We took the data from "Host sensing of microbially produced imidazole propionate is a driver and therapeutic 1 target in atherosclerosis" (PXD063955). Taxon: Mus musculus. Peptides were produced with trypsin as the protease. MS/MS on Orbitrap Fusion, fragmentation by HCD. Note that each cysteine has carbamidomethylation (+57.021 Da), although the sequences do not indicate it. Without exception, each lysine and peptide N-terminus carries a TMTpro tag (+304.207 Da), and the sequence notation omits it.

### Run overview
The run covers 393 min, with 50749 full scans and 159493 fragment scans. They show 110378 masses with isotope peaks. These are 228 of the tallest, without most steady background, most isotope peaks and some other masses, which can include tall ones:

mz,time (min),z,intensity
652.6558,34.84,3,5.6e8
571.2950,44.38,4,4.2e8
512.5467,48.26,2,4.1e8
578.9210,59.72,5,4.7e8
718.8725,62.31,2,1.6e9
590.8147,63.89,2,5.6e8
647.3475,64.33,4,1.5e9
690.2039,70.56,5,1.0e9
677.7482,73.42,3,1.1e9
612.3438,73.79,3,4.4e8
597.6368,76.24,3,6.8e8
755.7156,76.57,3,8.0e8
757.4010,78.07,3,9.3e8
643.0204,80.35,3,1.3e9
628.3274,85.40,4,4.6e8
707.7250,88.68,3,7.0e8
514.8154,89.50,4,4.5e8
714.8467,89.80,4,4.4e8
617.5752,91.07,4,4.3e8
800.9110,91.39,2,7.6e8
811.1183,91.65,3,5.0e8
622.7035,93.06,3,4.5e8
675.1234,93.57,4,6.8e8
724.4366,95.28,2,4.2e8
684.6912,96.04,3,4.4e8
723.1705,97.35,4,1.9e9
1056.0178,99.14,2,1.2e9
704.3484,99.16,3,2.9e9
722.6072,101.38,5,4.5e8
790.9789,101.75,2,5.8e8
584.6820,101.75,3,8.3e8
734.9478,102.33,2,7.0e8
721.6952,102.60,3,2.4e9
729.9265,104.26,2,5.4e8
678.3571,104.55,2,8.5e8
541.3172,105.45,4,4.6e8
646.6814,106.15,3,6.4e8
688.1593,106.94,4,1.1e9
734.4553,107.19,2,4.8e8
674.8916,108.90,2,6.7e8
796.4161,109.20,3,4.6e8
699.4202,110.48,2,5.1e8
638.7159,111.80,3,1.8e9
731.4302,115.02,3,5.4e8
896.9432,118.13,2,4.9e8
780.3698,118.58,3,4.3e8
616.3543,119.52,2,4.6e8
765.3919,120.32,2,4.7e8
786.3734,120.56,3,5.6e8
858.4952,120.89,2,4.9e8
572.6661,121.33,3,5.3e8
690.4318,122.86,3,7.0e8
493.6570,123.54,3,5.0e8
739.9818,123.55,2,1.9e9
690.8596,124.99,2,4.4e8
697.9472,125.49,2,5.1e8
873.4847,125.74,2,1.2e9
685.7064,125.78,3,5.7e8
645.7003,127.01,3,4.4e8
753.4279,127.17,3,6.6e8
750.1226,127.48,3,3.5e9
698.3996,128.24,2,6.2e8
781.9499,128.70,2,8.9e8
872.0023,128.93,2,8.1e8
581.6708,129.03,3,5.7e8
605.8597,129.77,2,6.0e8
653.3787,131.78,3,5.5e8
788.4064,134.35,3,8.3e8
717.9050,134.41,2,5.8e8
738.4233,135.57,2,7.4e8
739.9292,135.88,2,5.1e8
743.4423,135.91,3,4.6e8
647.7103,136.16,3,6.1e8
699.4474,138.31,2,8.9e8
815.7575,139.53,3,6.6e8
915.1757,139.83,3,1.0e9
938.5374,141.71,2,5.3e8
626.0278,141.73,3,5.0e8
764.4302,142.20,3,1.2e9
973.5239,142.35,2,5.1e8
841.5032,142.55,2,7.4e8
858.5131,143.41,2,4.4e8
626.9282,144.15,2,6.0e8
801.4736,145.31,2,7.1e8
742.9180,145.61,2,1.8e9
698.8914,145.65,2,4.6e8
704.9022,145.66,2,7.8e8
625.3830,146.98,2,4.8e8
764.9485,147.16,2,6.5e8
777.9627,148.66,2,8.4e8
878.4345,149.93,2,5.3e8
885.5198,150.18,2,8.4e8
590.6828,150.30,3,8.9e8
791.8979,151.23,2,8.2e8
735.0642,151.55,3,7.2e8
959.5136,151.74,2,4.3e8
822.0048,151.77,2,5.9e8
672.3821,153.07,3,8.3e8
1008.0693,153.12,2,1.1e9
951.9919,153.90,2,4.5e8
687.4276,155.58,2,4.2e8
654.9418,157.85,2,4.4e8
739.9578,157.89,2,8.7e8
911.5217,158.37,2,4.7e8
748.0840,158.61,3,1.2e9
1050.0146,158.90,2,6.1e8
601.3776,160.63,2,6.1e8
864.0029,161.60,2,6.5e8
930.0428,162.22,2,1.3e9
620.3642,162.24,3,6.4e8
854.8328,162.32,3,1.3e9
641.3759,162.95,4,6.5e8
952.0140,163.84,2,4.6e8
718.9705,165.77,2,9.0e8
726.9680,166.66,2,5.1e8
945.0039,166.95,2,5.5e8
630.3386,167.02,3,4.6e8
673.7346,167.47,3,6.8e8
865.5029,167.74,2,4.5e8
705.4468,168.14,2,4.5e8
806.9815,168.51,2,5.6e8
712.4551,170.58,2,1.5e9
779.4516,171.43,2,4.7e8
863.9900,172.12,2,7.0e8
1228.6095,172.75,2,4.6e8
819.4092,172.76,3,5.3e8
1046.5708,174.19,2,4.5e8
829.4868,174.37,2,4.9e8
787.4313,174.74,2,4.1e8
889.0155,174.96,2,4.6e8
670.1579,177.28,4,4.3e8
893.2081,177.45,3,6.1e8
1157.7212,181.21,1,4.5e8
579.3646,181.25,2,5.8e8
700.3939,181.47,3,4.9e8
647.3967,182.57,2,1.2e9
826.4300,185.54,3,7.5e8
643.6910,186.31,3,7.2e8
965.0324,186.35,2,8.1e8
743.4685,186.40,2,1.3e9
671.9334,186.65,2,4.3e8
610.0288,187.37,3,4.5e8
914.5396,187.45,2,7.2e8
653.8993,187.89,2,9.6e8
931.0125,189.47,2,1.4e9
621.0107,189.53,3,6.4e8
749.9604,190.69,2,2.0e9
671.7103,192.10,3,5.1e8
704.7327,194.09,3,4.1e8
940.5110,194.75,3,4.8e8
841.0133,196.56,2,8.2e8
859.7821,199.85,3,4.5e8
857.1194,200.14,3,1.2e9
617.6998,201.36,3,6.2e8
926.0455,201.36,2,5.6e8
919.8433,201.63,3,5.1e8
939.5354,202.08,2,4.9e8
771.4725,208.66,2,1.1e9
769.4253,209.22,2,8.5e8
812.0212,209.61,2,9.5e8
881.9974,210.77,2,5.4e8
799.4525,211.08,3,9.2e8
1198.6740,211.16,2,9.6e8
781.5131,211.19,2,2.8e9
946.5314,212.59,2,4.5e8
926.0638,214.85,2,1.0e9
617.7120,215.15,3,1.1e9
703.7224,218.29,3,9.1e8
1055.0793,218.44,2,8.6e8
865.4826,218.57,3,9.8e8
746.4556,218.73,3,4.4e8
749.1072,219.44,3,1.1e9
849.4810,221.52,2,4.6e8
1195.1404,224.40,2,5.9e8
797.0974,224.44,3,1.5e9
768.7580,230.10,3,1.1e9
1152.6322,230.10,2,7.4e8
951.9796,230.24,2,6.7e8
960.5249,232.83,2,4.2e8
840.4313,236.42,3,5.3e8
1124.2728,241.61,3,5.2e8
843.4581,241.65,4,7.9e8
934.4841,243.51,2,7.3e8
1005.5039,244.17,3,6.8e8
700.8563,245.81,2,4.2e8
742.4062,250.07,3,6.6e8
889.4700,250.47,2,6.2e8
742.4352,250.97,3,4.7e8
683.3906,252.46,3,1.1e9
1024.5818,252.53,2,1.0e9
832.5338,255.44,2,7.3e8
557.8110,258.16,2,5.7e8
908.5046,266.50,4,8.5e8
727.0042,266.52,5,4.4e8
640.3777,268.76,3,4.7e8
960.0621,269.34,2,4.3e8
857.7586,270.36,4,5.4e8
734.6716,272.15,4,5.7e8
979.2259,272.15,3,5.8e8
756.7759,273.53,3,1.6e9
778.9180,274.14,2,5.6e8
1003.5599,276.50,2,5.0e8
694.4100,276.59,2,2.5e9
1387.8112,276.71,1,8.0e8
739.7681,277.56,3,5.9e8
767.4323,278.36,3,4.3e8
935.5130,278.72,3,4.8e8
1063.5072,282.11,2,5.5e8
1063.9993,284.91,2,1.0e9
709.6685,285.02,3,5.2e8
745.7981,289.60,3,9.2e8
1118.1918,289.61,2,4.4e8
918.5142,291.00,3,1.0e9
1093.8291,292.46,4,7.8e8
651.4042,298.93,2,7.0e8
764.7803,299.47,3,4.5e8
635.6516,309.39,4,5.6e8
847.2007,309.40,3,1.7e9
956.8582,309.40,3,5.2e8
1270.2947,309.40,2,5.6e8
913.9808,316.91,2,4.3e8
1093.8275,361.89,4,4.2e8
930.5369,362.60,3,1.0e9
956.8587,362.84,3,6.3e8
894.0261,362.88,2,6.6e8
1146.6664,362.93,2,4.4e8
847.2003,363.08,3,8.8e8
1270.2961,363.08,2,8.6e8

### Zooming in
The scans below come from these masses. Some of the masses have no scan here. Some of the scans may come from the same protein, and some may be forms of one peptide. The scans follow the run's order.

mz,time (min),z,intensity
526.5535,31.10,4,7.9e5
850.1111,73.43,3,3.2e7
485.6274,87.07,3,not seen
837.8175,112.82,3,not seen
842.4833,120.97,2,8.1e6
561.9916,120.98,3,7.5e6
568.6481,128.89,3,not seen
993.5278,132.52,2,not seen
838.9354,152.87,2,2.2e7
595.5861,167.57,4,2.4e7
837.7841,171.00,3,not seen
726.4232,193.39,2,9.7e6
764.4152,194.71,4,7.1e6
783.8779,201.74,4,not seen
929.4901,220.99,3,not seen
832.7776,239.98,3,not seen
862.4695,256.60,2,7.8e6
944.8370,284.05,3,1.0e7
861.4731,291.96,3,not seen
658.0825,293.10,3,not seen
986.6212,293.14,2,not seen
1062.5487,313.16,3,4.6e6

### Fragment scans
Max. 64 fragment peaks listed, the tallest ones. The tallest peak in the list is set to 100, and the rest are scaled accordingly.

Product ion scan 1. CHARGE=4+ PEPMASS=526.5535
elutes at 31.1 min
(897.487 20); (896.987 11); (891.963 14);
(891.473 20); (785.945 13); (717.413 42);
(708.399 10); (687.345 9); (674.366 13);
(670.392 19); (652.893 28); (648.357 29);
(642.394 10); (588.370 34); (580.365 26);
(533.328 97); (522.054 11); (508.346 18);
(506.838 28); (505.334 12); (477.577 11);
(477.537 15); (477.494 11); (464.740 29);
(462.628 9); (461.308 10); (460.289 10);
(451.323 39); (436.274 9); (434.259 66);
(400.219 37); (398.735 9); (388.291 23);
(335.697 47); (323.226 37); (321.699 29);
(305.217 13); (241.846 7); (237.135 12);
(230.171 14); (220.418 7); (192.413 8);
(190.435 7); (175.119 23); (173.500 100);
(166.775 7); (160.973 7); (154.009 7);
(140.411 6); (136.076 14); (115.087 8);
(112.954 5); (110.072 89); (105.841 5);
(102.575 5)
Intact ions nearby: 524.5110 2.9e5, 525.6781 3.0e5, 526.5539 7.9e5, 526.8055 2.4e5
Matches:
  EVHEEYKEK (very high)
Labelled peaks:
533.33	b2
110.07	Imm-H
434.26	b1
335.70	b3^2
717.41	y6^2
451.32	y1
400.22	b4^2
588.37	y4^2
464.74	b5^2
506.84	y3^2
652.89	y5^2
580.37	y2
670.39	b3
136.08	Imm-Y
305.22	tag ion
785.95	y7^2
505.33	a2
237.14	int. VH
522.05	prec-H2O^4
642.39	a3

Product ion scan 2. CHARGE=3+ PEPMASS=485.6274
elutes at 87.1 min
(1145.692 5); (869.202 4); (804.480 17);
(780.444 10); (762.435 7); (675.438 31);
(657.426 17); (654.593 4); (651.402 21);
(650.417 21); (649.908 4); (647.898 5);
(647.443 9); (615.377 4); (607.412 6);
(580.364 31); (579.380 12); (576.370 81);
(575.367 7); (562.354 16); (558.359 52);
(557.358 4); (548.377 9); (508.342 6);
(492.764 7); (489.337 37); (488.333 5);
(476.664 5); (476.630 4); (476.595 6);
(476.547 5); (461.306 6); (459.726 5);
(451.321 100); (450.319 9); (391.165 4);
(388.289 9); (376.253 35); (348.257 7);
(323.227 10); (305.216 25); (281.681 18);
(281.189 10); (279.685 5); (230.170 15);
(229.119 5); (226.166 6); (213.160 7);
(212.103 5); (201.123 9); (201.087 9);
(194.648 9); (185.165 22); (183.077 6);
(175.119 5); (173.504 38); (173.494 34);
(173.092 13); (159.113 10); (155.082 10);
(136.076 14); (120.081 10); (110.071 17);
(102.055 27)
Matches:
  ALSVEAEK (very high)
Labelled peaks:
451.32	y1
576.37	b3
558.36	b3-H2O
489.34	b2
376.25	b1
675.44	b4
580.36	y2
102.06	Imm-E
305.22	tag ion
651.40	y3
281.68	y2-H2O^2
804.48	b5
657.43	b4-H2O
562.35	y2-H2O
173.09	int. EA-CO
780.44	y4
647.44	a4
548.38	a3
201.09	int. EA
201.12	int. LS
762.44	y4-H2O
348.26	a1
183.08	int. EA-H2O
226.17	y1^2
229.12	int. VE

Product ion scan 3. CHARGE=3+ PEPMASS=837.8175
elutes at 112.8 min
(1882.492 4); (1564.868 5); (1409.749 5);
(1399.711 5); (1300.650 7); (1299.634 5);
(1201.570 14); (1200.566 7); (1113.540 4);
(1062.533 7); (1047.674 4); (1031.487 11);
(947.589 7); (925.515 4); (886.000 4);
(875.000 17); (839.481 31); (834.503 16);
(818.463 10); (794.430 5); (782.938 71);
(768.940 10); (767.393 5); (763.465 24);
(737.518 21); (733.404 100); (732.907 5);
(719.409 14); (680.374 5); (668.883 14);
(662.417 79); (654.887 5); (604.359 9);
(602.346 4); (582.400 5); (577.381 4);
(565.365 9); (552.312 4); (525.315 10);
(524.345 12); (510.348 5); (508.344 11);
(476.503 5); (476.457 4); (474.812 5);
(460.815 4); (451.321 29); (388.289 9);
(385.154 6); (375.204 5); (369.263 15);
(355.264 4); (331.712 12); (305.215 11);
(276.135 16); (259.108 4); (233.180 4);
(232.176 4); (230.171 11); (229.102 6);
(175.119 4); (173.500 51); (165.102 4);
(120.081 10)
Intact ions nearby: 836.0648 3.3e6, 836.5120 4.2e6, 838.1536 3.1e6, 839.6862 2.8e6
Matches:
  KPNVCEEVLATPNK (very high)
Labelled peaks:
733.40	b7^2
662.42	y3
782.94	b8^2
839.48	b9^2
451.32	y1
763.47	y4
737.52	b1
875.00	b10^2
834.50	y5
369.26	b1^2
668.88	b6^2
331.71	y3^2
524.35	b4^2
305.22	tag ion
604.36	b5^2
565.37	y2
947.59	y6
474.81	b3^2
1564.87	b8
1047.67	b4
925.52	b11^2

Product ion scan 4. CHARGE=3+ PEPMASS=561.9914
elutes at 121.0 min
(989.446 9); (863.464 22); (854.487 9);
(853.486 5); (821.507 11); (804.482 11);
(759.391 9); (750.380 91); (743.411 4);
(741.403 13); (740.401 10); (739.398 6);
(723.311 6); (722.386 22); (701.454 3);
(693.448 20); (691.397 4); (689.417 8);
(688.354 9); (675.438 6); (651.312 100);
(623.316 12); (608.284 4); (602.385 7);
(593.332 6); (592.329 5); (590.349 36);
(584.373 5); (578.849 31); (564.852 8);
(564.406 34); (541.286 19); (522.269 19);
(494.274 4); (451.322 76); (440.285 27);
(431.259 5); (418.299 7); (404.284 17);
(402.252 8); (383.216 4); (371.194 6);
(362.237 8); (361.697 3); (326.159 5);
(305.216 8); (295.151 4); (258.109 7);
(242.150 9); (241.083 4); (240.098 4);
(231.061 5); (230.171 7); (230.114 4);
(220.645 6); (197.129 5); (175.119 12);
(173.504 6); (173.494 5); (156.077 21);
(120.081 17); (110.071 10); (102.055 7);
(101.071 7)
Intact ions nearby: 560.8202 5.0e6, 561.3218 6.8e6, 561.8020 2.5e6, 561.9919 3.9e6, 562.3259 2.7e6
Matches:
  GCEVIQEIK (very high)
Labelled peaks:
651.31	b3
750.38	b4
451.32	y1
564.41	y2
863.46	b5
722.39	a4
693.45	y3
522.27	b2
623.32	a3
804.48	y4-NH3
821.51	y4
242.15	int. IQ
305.22	tag ion
402.25	y4-H2O^2
362.24	b1
101.07	Imm-Q
102.06	Imm-E
258.11	int. QE
675.44	y3-H2O
371.19	int. IQE
240.10	int. QE-H2O
494.27	a2
230.11	int. QE-CO

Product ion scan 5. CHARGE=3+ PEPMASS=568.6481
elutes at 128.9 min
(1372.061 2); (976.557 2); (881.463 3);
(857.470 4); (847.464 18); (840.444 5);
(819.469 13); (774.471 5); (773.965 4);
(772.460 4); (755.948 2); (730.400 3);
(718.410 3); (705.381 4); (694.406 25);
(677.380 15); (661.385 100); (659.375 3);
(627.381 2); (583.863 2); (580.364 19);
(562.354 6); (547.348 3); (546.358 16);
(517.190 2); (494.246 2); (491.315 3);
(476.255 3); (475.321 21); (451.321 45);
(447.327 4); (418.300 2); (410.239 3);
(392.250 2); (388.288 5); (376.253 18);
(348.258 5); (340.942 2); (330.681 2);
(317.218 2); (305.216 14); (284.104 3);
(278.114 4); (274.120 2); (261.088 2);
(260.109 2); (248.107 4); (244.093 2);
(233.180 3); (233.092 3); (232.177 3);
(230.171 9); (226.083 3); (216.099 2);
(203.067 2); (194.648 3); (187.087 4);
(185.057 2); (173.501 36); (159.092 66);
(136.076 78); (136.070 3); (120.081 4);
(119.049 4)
Matches:
  AVADWYNEK (very high)
Labelled peaks:
661.39	b4
136.08	Imm-Y
159.09	Imm-W
451.32	y1
694.41	y3
475.32	b2
580.36	y2
376.25	b1
847.46	b5
546.36	b3
677.38	y3-NH3
305.22	tag ion
819.47	a5
562.35	y2-H2O
840.44	y4-NH3
348.26	a1
278.11	int. YN
447.33	a2
857.47	y4
226.08	int. NE-H2O
244.09	int. NE
216.10	int. NE-CO

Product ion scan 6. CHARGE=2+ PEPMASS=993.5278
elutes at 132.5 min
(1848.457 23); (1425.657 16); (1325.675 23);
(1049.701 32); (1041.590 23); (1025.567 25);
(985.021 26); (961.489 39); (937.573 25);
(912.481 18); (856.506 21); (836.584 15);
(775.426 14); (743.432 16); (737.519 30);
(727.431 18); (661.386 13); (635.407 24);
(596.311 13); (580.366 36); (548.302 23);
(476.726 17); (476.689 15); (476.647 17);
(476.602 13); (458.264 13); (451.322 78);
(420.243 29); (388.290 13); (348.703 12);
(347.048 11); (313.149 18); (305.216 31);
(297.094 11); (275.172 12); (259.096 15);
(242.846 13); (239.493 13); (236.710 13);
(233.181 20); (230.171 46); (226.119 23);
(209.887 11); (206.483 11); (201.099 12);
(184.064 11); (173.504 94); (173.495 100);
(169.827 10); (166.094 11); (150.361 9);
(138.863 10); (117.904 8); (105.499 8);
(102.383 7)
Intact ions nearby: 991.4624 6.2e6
Matches:
  DQLNADLNSMEK (very high)
Labelled peaks:
451.32	y1
961.49	b6
580.37	y2
305.22	tag ion
420.24	b1
985.02	prec-NH3^2
1025.57	y6
548.30	b2
1325.68	y9
912.48	y5
775.43	b4
661.39	b3

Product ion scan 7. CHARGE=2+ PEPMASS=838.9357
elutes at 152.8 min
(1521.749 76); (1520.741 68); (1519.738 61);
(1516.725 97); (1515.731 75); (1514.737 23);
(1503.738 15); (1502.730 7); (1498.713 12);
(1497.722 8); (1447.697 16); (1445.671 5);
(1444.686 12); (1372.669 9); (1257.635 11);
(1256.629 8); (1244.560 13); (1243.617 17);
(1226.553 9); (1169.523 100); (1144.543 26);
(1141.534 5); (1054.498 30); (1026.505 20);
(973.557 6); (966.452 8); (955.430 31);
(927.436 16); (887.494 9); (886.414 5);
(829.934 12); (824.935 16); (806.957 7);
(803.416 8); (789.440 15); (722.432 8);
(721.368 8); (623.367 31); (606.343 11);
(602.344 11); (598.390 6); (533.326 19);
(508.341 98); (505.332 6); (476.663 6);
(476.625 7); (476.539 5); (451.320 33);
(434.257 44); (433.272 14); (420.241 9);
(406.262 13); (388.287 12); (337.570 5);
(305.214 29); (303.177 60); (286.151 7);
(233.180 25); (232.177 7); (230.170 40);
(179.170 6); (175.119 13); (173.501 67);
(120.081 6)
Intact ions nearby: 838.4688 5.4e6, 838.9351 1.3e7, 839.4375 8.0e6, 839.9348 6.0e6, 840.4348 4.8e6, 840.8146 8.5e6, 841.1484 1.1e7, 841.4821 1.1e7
Matches:
  EVGGYDEDGK (low)
  EGVGYDEDGK (very low)
These differ by one swap of neighbours.
Labelled peaks (best match):
1169.52	b8
508.34	y2
434.26	b1
451.32	y1
623.37	y3
1054.50	b7
305.21	tag ion
1144.54	y8
1026.51	a7
533.33	b2
1243.62	y9
406.26	a1
829.93	prec-H2O^2
606.34	y3-NH3
1226.55	b9
505.33	a2
1141.53	a8

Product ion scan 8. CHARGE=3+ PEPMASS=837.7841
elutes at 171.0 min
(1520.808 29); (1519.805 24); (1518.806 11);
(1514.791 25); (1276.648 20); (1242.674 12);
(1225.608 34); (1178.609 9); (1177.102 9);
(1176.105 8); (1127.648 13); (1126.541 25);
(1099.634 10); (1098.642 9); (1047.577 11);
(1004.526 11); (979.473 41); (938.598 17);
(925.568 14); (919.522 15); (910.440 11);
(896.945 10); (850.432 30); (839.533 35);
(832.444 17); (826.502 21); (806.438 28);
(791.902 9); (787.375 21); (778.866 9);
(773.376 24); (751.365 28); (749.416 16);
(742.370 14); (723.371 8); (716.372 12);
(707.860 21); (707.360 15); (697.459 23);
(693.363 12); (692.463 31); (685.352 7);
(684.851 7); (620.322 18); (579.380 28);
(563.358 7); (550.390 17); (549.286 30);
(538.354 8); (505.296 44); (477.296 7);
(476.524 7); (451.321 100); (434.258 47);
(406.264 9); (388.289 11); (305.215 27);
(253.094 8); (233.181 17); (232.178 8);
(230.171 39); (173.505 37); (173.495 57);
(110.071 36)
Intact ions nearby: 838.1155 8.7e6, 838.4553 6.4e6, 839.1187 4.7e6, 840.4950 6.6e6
Matches:
  EAPFGLQNDHCVFLQK (very high)
Labelled peaks:
451.32	y1
434.26	b1
505.30	b2
110.07	Imm-H
839.53	y4
692.46	y3
579.38	y2
806.44	b5
305.22	tag ion
787.38	b11^2
707.86	b10^2+i
1276.65	b9
938.60	y5
749.42	b4
919.52	b6
707.36	b10^2
693.36	y15^3
1047.58	b7
910.44	b13^2
778.87	b11-NH3^2
406.26	a1
1098.64	y6
477.30	a2
Likely interfering peptide: EDAMVEFVK/2 at m/z 838.47, with b2 549.29, y2 550.39, b3 620.32, y3 697.46, b4 751.37, y4 826.50, b5 850.43, y5 925.57, b6 979.47, b7 1126.54, y7 1127.65, b8 1225.61, y8 1242.67

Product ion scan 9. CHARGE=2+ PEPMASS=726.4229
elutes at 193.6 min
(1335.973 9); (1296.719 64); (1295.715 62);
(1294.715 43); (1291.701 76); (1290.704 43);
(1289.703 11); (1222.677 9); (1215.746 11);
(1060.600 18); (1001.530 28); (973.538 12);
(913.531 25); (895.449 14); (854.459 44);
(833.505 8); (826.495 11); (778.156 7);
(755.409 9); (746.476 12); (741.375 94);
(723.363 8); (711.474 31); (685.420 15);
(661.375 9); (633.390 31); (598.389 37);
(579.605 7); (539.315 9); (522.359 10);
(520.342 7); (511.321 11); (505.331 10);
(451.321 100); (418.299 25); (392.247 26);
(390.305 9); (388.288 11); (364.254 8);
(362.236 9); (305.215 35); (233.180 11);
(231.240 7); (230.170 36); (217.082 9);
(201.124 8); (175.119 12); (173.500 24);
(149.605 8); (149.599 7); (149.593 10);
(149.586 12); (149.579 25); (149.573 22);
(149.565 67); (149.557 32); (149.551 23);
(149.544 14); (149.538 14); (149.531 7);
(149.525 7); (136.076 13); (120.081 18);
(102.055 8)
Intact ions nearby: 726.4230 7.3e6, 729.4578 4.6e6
Matches:
  SFSDLFK (very high)
Labelled peaks:
451.32	y1
741.38	b4
854.46	b5
598.39	y2
305.22	tag ion
711.47	y3
1001.53	b6
392.25	b1
913.53	y5
1060.60	y6
120.08	Imm-F
973.54	a6
826.50	y4
511.32	a2
539.32	b2
723.36	b4-H2O
364.25	a1

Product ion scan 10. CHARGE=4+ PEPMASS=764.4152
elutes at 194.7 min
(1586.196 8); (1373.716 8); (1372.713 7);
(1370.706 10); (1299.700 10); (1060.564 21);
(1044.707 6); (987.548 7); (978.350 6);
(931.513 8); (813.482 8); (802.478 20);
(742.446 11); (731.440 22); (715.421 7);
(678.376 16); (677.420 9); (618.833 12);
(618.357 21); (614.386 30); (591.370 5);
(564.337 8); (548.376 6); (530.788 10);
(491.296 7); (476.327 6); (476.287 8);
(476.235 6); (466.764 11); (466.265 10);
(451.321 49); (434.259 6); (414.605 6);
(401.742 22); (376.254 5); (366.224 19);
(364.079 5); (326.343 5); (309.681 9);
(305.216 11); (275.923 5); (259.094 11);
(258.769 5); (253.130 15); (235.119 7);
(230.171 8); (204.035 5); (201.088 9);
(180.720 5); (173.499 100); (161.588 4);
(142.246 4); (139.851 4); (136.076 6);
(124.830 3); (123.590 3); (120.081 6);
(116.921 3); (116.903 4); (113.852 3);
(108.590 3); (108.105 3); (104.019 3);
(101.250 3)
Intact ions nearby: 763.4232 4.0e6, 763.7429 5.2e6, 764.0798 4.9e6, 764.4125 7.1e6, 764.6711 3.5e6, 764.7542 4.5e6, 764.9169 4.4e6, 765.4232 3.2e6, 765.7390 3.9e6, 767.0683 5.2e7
Matches:
  ANQLELETHTREHRLGNHYK (high)
Labelled peaks:
451.32	y1
614.39	y2
731.44	b4
618.36	b3
305.22	tag ion
136.08	Imm-Y
376.25	b1

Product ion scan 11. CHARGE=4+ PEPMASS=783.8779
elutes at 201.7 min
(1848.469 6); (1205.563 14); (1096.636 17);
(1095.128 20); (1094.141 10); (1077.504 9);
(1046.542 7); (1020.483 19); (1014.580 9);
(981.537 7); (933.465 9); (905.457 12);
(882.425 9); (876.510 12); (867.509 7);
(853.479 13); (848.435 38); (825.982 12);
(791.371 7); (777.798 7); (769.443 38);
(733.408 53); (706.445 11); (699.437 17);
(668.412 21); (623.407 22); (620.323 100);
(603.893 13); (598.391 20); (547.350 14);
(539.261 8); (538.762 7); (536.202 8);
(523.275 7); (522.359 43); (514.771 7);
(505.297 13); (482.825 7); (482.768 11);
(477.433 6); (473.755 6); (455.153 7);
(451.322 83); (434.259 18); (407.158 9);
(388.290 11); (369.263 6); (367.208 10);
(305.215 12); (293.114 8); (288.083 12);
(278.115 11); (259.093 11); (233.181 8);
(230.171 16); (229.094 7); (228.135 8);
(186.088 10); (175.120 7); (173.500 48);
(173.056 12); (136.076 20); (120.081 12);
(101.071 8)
Matches: unassigned

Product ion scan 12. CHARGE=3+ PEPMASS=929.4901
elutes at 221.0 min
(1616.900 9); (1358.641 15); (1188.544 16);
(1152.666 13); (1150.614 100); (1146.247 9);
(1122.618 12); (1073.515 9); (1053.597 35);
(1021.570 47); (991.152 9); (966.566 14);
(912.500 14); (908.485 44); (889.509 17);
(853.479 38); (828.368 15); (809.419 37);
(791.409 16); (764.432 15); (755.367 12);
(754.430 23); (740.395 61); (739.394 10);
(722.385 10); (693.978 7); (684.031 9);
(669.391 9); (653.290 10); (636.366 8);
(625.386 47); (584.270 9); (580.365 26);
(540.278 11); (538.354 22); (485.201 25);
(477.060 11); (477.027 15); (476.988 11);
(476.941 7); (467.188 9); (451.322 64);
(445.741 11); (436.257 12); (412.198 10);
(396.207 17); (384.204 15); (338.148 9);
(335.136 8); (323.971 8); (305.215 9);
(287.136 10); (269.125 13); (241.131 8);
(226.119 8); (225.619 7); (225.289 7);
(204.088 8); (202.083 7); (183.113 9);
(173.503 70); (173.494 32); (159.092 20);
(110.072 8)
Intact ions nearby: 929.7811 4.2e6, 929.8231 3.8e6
Matches:
  MTANSVLEPGNSEVSLICEK (very high)
Labelled peaks:
1150.61	b8
451.32	y1
740.40	y3
1021.57	b7
908.49	b6
853.48	y4
809.42	b5
1053.60	y6
580.37	y2
485.20	int. PGNSE
791.41	b5-H2O
966.57	y5
1152.67	y7
269.13	int. PGN
436.26	b1
1122.62	a8
287.14	int. TAN
722.39	b4
584.27	int. PGNSEV
305.22	tag ion
202.08	int. NS

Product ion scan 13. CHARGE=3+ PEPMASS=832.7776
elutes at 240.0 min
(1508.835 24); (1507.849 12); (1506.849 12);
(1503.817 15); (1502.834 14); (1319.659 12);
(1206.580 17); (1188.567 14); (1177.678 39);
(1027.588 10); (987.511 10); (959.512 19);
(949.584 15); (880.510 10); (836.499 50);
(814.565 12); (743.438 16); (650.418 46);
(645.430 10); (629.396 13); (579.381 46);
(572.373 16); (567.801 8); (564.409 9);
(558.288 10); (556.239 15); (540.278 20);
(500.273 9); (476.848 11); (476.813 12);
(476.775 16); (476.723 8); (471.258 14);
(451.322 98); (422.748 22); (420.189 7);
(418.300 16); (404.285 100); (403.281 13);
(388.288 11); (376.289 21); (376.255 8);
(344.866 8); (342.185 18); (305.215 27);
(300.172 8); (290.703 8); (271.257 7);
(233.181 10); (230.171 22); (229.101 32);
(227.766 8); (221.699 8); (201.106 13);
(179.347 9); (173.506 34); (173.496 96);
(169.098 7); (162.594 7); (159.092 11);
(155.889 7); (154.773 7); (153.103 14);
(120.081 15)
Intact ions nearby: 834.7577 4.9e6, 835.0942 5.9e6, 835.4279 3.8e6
Matches:
  VPAGNTDCSLPMIWAQK (very high)
Labelled peaks:
404.29	b1
451.32	y1
836.50	y4
650.42	y3
579.38	y2
1177.68	y7
229.10	int. PM
305.22	tag ion
376.29	a1
959.51	b7
342.19	int. LPM
1206.58	b9
743.44	b5
572.37	b3
949.58	y5
556.24	int. PAGNTD
1188.57	b9-H2O
629.40	b4
201.11	int. PM-CO
1319.66	b10
159.09	Imm-W
300.17	int. IW
169.10	int. PA

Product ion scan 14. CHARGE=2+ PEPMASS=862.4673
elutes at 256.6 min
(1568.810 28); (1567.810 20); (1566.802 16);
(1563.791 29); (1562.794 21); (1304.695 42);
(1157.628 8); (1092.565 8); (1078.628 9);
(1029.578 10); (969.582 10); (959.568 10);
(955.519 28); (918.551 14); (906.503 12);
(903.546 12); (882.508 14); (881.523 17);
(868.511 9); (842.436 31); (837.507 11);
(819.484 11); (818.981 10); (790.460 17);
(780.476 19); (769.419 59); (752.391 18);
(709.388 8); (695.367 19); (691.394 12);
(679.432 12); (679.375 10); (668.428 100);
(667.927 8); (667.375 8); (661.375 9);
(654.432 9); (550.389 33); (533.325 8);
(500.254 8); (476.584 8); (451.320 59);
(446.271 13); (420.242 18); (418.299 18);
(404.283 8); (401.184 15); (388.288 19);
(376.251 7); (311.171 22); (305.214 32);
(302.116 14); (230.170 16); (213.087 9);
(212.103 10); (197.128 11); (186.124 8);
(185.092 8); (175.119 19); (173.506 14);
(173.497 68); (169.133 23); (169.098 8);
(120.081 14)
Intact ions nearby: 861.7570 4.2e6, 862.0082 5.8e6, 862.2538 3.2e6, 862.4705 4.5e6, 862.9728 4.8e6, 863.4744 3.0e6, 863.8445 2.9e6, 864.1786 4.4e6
Matches:
  DFQFLPPELTGR (very high)
Labelled peaks:
769.42	y7
1304.70	y11
305.21	tag ion
842.44	b4
955.52	b5
695.37	b3
175.12	y1
752.39	y7-NH3
420.24	b1
120.08	Imm-F
882.51	y8
446.27	y4
1029.58	y9
1157.63	y10
667.38	a3
Likely interfering peptide: VETGVLKPGM[Oxidation]VVTFAPVNVTTEVK/4 at m/z 861.75, with y1 451.32, b2 533.33, y2 550.39, y3 679.43, b4 691.39, y4 780.48, b5 790.46, y5 881.52, b6 903.55

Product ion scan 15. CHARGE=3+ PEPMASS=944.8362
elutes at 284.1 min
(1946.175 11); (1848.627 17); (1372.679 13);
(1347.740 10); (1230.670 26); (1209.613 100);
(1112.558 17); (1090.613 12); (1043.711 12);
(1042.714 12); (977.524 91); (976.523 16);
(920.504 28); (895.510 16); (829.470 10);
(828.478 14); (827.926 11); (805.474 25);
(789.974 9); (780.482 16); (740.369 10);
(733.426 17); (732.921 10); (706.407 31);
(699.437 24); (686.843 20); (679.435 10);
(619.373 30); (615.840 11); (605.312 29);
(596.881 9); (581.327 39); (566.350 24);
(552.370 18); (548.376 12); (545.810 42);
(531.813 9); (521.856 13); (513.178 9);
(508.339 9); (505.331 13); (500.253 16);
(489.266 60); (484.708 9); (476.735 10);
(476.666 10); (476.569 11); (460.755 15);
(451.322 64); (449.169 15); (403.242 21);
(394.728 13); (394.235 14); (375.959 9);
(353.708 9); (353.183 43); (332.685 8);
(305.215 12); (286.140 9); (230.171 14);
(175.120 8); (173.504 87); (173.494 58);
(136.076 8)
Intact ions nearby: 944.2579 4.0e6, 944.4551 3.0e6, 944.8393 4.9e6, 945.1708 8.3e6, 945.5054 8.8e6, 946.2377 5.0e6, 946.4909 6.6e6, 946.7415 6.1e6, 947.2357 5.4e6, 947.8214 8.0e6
Matches:
  SINSVDGLASVLYPGCDTLDK (very high)
Labelled peaks:
1209.61	y8
977.52	b7
451.32	y1
706.41	b4
619.37	b3
605.31	y8^2
920.50	b6
1230.67	b10-H2O
805.47	b5
566.35	y2
686.84	y9^2
1112.56	y7
895.51	y5
780.48	y4
505.33	b2
1372.68	y9
1090.61	b8
305.22	tag ion
827.93	y12-NH3^2
1347.74	b11
679.44	y3
286.14	int. DGL
136.08	Imm-Y

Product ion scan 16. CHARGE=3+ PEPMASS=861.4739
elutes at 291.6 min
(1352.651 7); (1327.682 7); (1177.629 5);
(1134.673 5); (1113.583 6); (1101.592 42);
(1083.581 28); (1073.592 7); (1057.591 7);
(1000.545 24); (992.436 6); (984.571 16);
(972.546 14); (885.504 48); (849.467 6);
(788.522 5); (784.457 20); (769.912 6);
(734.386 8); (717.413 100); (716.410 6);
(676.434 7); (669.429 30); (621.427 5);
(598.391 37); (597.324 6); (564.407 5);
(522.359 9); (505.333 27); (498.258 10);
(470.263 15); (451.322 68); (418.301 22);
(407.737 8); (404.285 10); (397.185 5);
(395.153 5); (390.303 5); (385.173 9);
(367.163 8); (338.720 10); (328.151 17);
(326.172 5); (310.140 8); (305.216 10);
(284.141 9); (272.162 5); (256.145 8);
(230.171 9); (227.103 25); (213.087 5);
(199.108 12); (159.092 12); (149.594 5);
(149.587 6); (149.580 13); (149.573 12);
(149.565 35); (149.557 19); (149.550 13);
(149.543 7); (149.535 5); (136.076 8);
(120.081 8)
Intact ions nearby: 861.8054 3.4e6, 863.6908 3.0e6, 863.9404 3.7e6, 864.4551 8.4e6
Matches:
  LSPDPWTPETGLVTDAFK (very high)
Labelled peaks:
717.41	b4
451.32	y1
885.50	y5
1101.59	b7
598.39	y2
669.43	y3
1083.58	b7-H2O
505.33	b2
227.10	int. PE
1000.55	b6
418.30	b1
784.46	y4
328.15	int. TPE
984.57	y6
972.55	a6
159.09	Imm-W
199.11	int. TP
498.26	int. PETGL
305.22	tag ion
284.14	int. PW
385.17	int. PETG
120.08	Imm-F
256.15	int. PW-CO
310.14	int. PDP
1327.68	b9
1073.59	a7
597.32	int. PETGLV
213.09	int. PD
272.16	int. TGL
390.30	a1

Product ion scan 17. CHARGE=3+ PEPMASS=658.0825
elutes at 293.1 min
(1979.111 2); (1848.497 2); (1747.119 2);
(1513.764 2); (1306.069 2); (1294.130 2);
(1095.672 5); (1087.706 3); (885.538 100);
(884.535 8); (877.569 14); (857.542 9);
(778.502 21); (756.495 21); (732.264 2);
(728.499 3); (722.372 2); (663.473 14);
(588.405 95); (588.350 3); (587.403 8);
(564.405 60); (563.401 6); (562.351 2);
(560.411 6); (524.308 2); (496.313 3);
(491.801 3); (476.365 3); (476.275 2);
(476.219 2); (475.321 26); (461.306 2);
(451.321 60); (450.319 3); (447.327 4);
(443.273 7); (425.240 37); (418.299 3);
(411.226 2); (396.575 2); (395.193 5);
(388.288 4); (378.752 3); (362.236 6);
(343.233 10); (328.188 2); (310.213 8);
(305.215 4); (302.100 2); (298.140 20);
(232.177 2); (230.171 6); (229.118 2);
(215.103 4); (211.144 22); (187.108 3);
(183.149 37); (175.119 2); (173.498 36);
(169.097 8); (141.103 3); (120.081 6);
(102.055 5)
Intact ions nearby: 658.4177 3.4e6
Matches:
  GLLPAEPIVDVLK (very high)
Labelled peaks:
885.54	b6
588.41	b3
564.41	y2
451.32	y1
183.15	int. LP-CO
425.24	int. PIVD
475.32	b2
211.14	int. LP
778.50	y4
756.50	b5
298.14	int. PAE
877.57	y5
663.47	y3
857.54	a6
169.10	int. PA
310.21	int. PIV
362.24	b1
560.41	a3
1095.67	b8
395.19	int. PAEP
102.06	Imm-E
305.22	tag ion
447.33	a2
215.10	int. VD
728.50	a5
1087.71	y7
141.10	int. PA-CO
187.11	int. VD-CO
524.31	int. PIVDV
411.23	int. LPAE
328.19	int. IVD

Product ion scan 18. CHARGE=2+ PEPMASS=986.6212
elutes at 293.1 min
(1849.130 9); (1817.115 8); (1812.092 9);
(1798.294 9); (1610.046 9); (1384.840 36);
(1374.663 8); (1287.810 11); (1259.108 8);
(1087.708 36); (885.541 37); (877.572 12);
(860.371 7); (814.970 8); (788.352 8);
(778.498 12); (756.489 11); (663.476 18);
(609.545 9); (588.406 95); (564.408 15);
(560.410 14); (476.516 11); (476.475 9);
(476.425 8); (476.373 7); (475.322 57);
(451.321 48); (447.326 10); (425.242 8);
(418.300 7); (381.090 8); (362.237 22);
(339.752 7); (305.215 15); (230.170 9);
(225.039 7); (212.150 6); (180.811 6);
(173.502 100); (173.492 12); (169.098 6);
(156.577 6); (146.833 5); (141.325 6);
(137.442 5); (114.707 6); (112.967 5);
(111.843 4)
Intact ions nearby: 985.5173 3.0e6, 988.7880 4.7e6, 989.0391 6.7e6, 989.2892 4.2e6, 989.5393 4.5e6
Same neutral mass as scan 17, in a different charge state and at about the same time. Shared peaks include that scan's b3, b6, y1, y2, y3, y4, y5 and y7.
Matches:
  GLLPAEPIVDVLK (very high)
Labelled peaks:
588.41	b3
475.32	b2
451.32	y1
885.54	b6
1384.84	y10
1087.71	y7
362.24	b1
663.48	y3
305.22	tag ion
564.41	y2
560.41	a3
877.57	y5
778.50	y4
447.33	a2
425.24	int. PIVD
169.10	int. PA

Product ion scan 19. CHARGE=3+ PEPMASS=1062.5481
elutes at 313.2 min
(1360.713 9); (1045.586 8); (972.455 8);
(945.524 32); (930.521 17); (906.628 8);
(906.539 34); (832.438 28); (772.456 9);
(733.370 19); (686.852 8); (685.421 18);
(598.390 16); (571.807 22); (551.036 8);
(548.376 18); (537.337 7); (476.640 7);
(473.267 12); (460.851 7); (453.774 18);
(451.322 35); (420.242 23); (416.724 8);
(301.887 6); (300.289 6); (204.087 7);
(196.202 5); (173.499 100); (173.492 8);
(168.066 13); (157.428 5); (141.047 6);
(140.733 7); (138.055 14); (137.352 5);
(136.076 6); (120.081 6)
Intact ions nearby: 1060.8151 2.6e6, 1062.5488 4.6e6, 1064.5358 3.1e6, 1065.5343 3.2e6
Matches:
  DPSEVLGTGAEVDYLEQFGTSSFK via the M+1 peak (high)
Labelled peaks:
451.32	y1
945.52	b6
832.44	b5
420.24	b1
733.37	b4
685.42	y3
930.52	y6
598.39	y2
772.46	y4
136.08	Imm-Y
120.08	Imm-F

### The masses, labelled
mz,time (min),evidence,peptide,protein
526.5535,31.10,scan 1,EVHEEYKEK,RO60
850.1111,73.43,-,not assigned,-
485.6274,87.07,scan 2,ALSVEAEK,RO60
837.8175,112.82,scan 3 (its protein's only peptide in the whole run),KPNVCEEVLATPNK,Gpatch8 (rests on one peptide)
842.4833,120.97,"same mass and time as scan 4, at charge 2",GCEVIQEIK,RO60
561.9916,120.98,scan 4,GCEVIQEIK,RO60
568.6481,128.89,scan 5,AVADWYNEK,RO60
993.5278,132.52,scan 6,DQLNADLNSMEK,Tacc3
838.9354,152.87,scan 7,EVGGYDEDGK (only a guess),-
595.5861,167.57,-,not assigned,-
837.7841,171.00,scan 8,EAPFGLQNDHCVFLQK,Tacc3
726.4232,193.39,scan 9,SFSDLFK,Tacc3
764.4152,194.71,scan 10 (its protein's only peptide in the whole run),ANQLELETHTREHRLGNHYK,Zfp827 (rests on one peptide)
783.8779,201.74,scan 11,not assigned,-
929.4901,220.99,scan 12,MTANSVLEPGNSEVSLICEK,RO60
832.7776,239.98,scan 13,VPAGNTDCSLPMIWAQK,RO60
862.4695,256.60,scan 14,DFQFLPPELTGR,Tacc3
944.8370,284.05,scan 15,SINSVDGLASVLYPGCDTLDK,Acsl3
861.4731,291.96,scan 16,LSPDPWTPETGLVTDAFK,Acsl3
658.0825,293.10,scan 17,GLLPAEPIVDVLK,Tacc3
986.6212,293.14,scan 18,GLLPAEPIVDVLK,Tacc3
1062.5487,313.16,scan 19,DPSEVLGTGAEVDYLEQFGTSSFK via the M+1 peak,Tacc3

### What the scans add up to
- Scans 1, 2, 4, 5, 12 and 13: 6 peptides of RNA-binding protein Ro60 (RO60, O08848). These scans cover residues 70-78, 151-159, 208-224, 288-307 and 440-456 of its 538 residues.
- Scans 6, 8, 9, 14, 17, 18 and 19: 6 peptides of Transforming acidic coiled-coil-containing protein 3 (Tacc3, Q9JJ11). These scans cover residues 21-32, 79-94, 316-339, 416-428 and 502-520 of its 631 residues.
- Scans 15 and 16: 2 peptides of Fatty acid CoA ligase Acsl3 (Acsl3, Q9CZW4). These scans cover residues 70-90 and 682-699 of its 720 residues.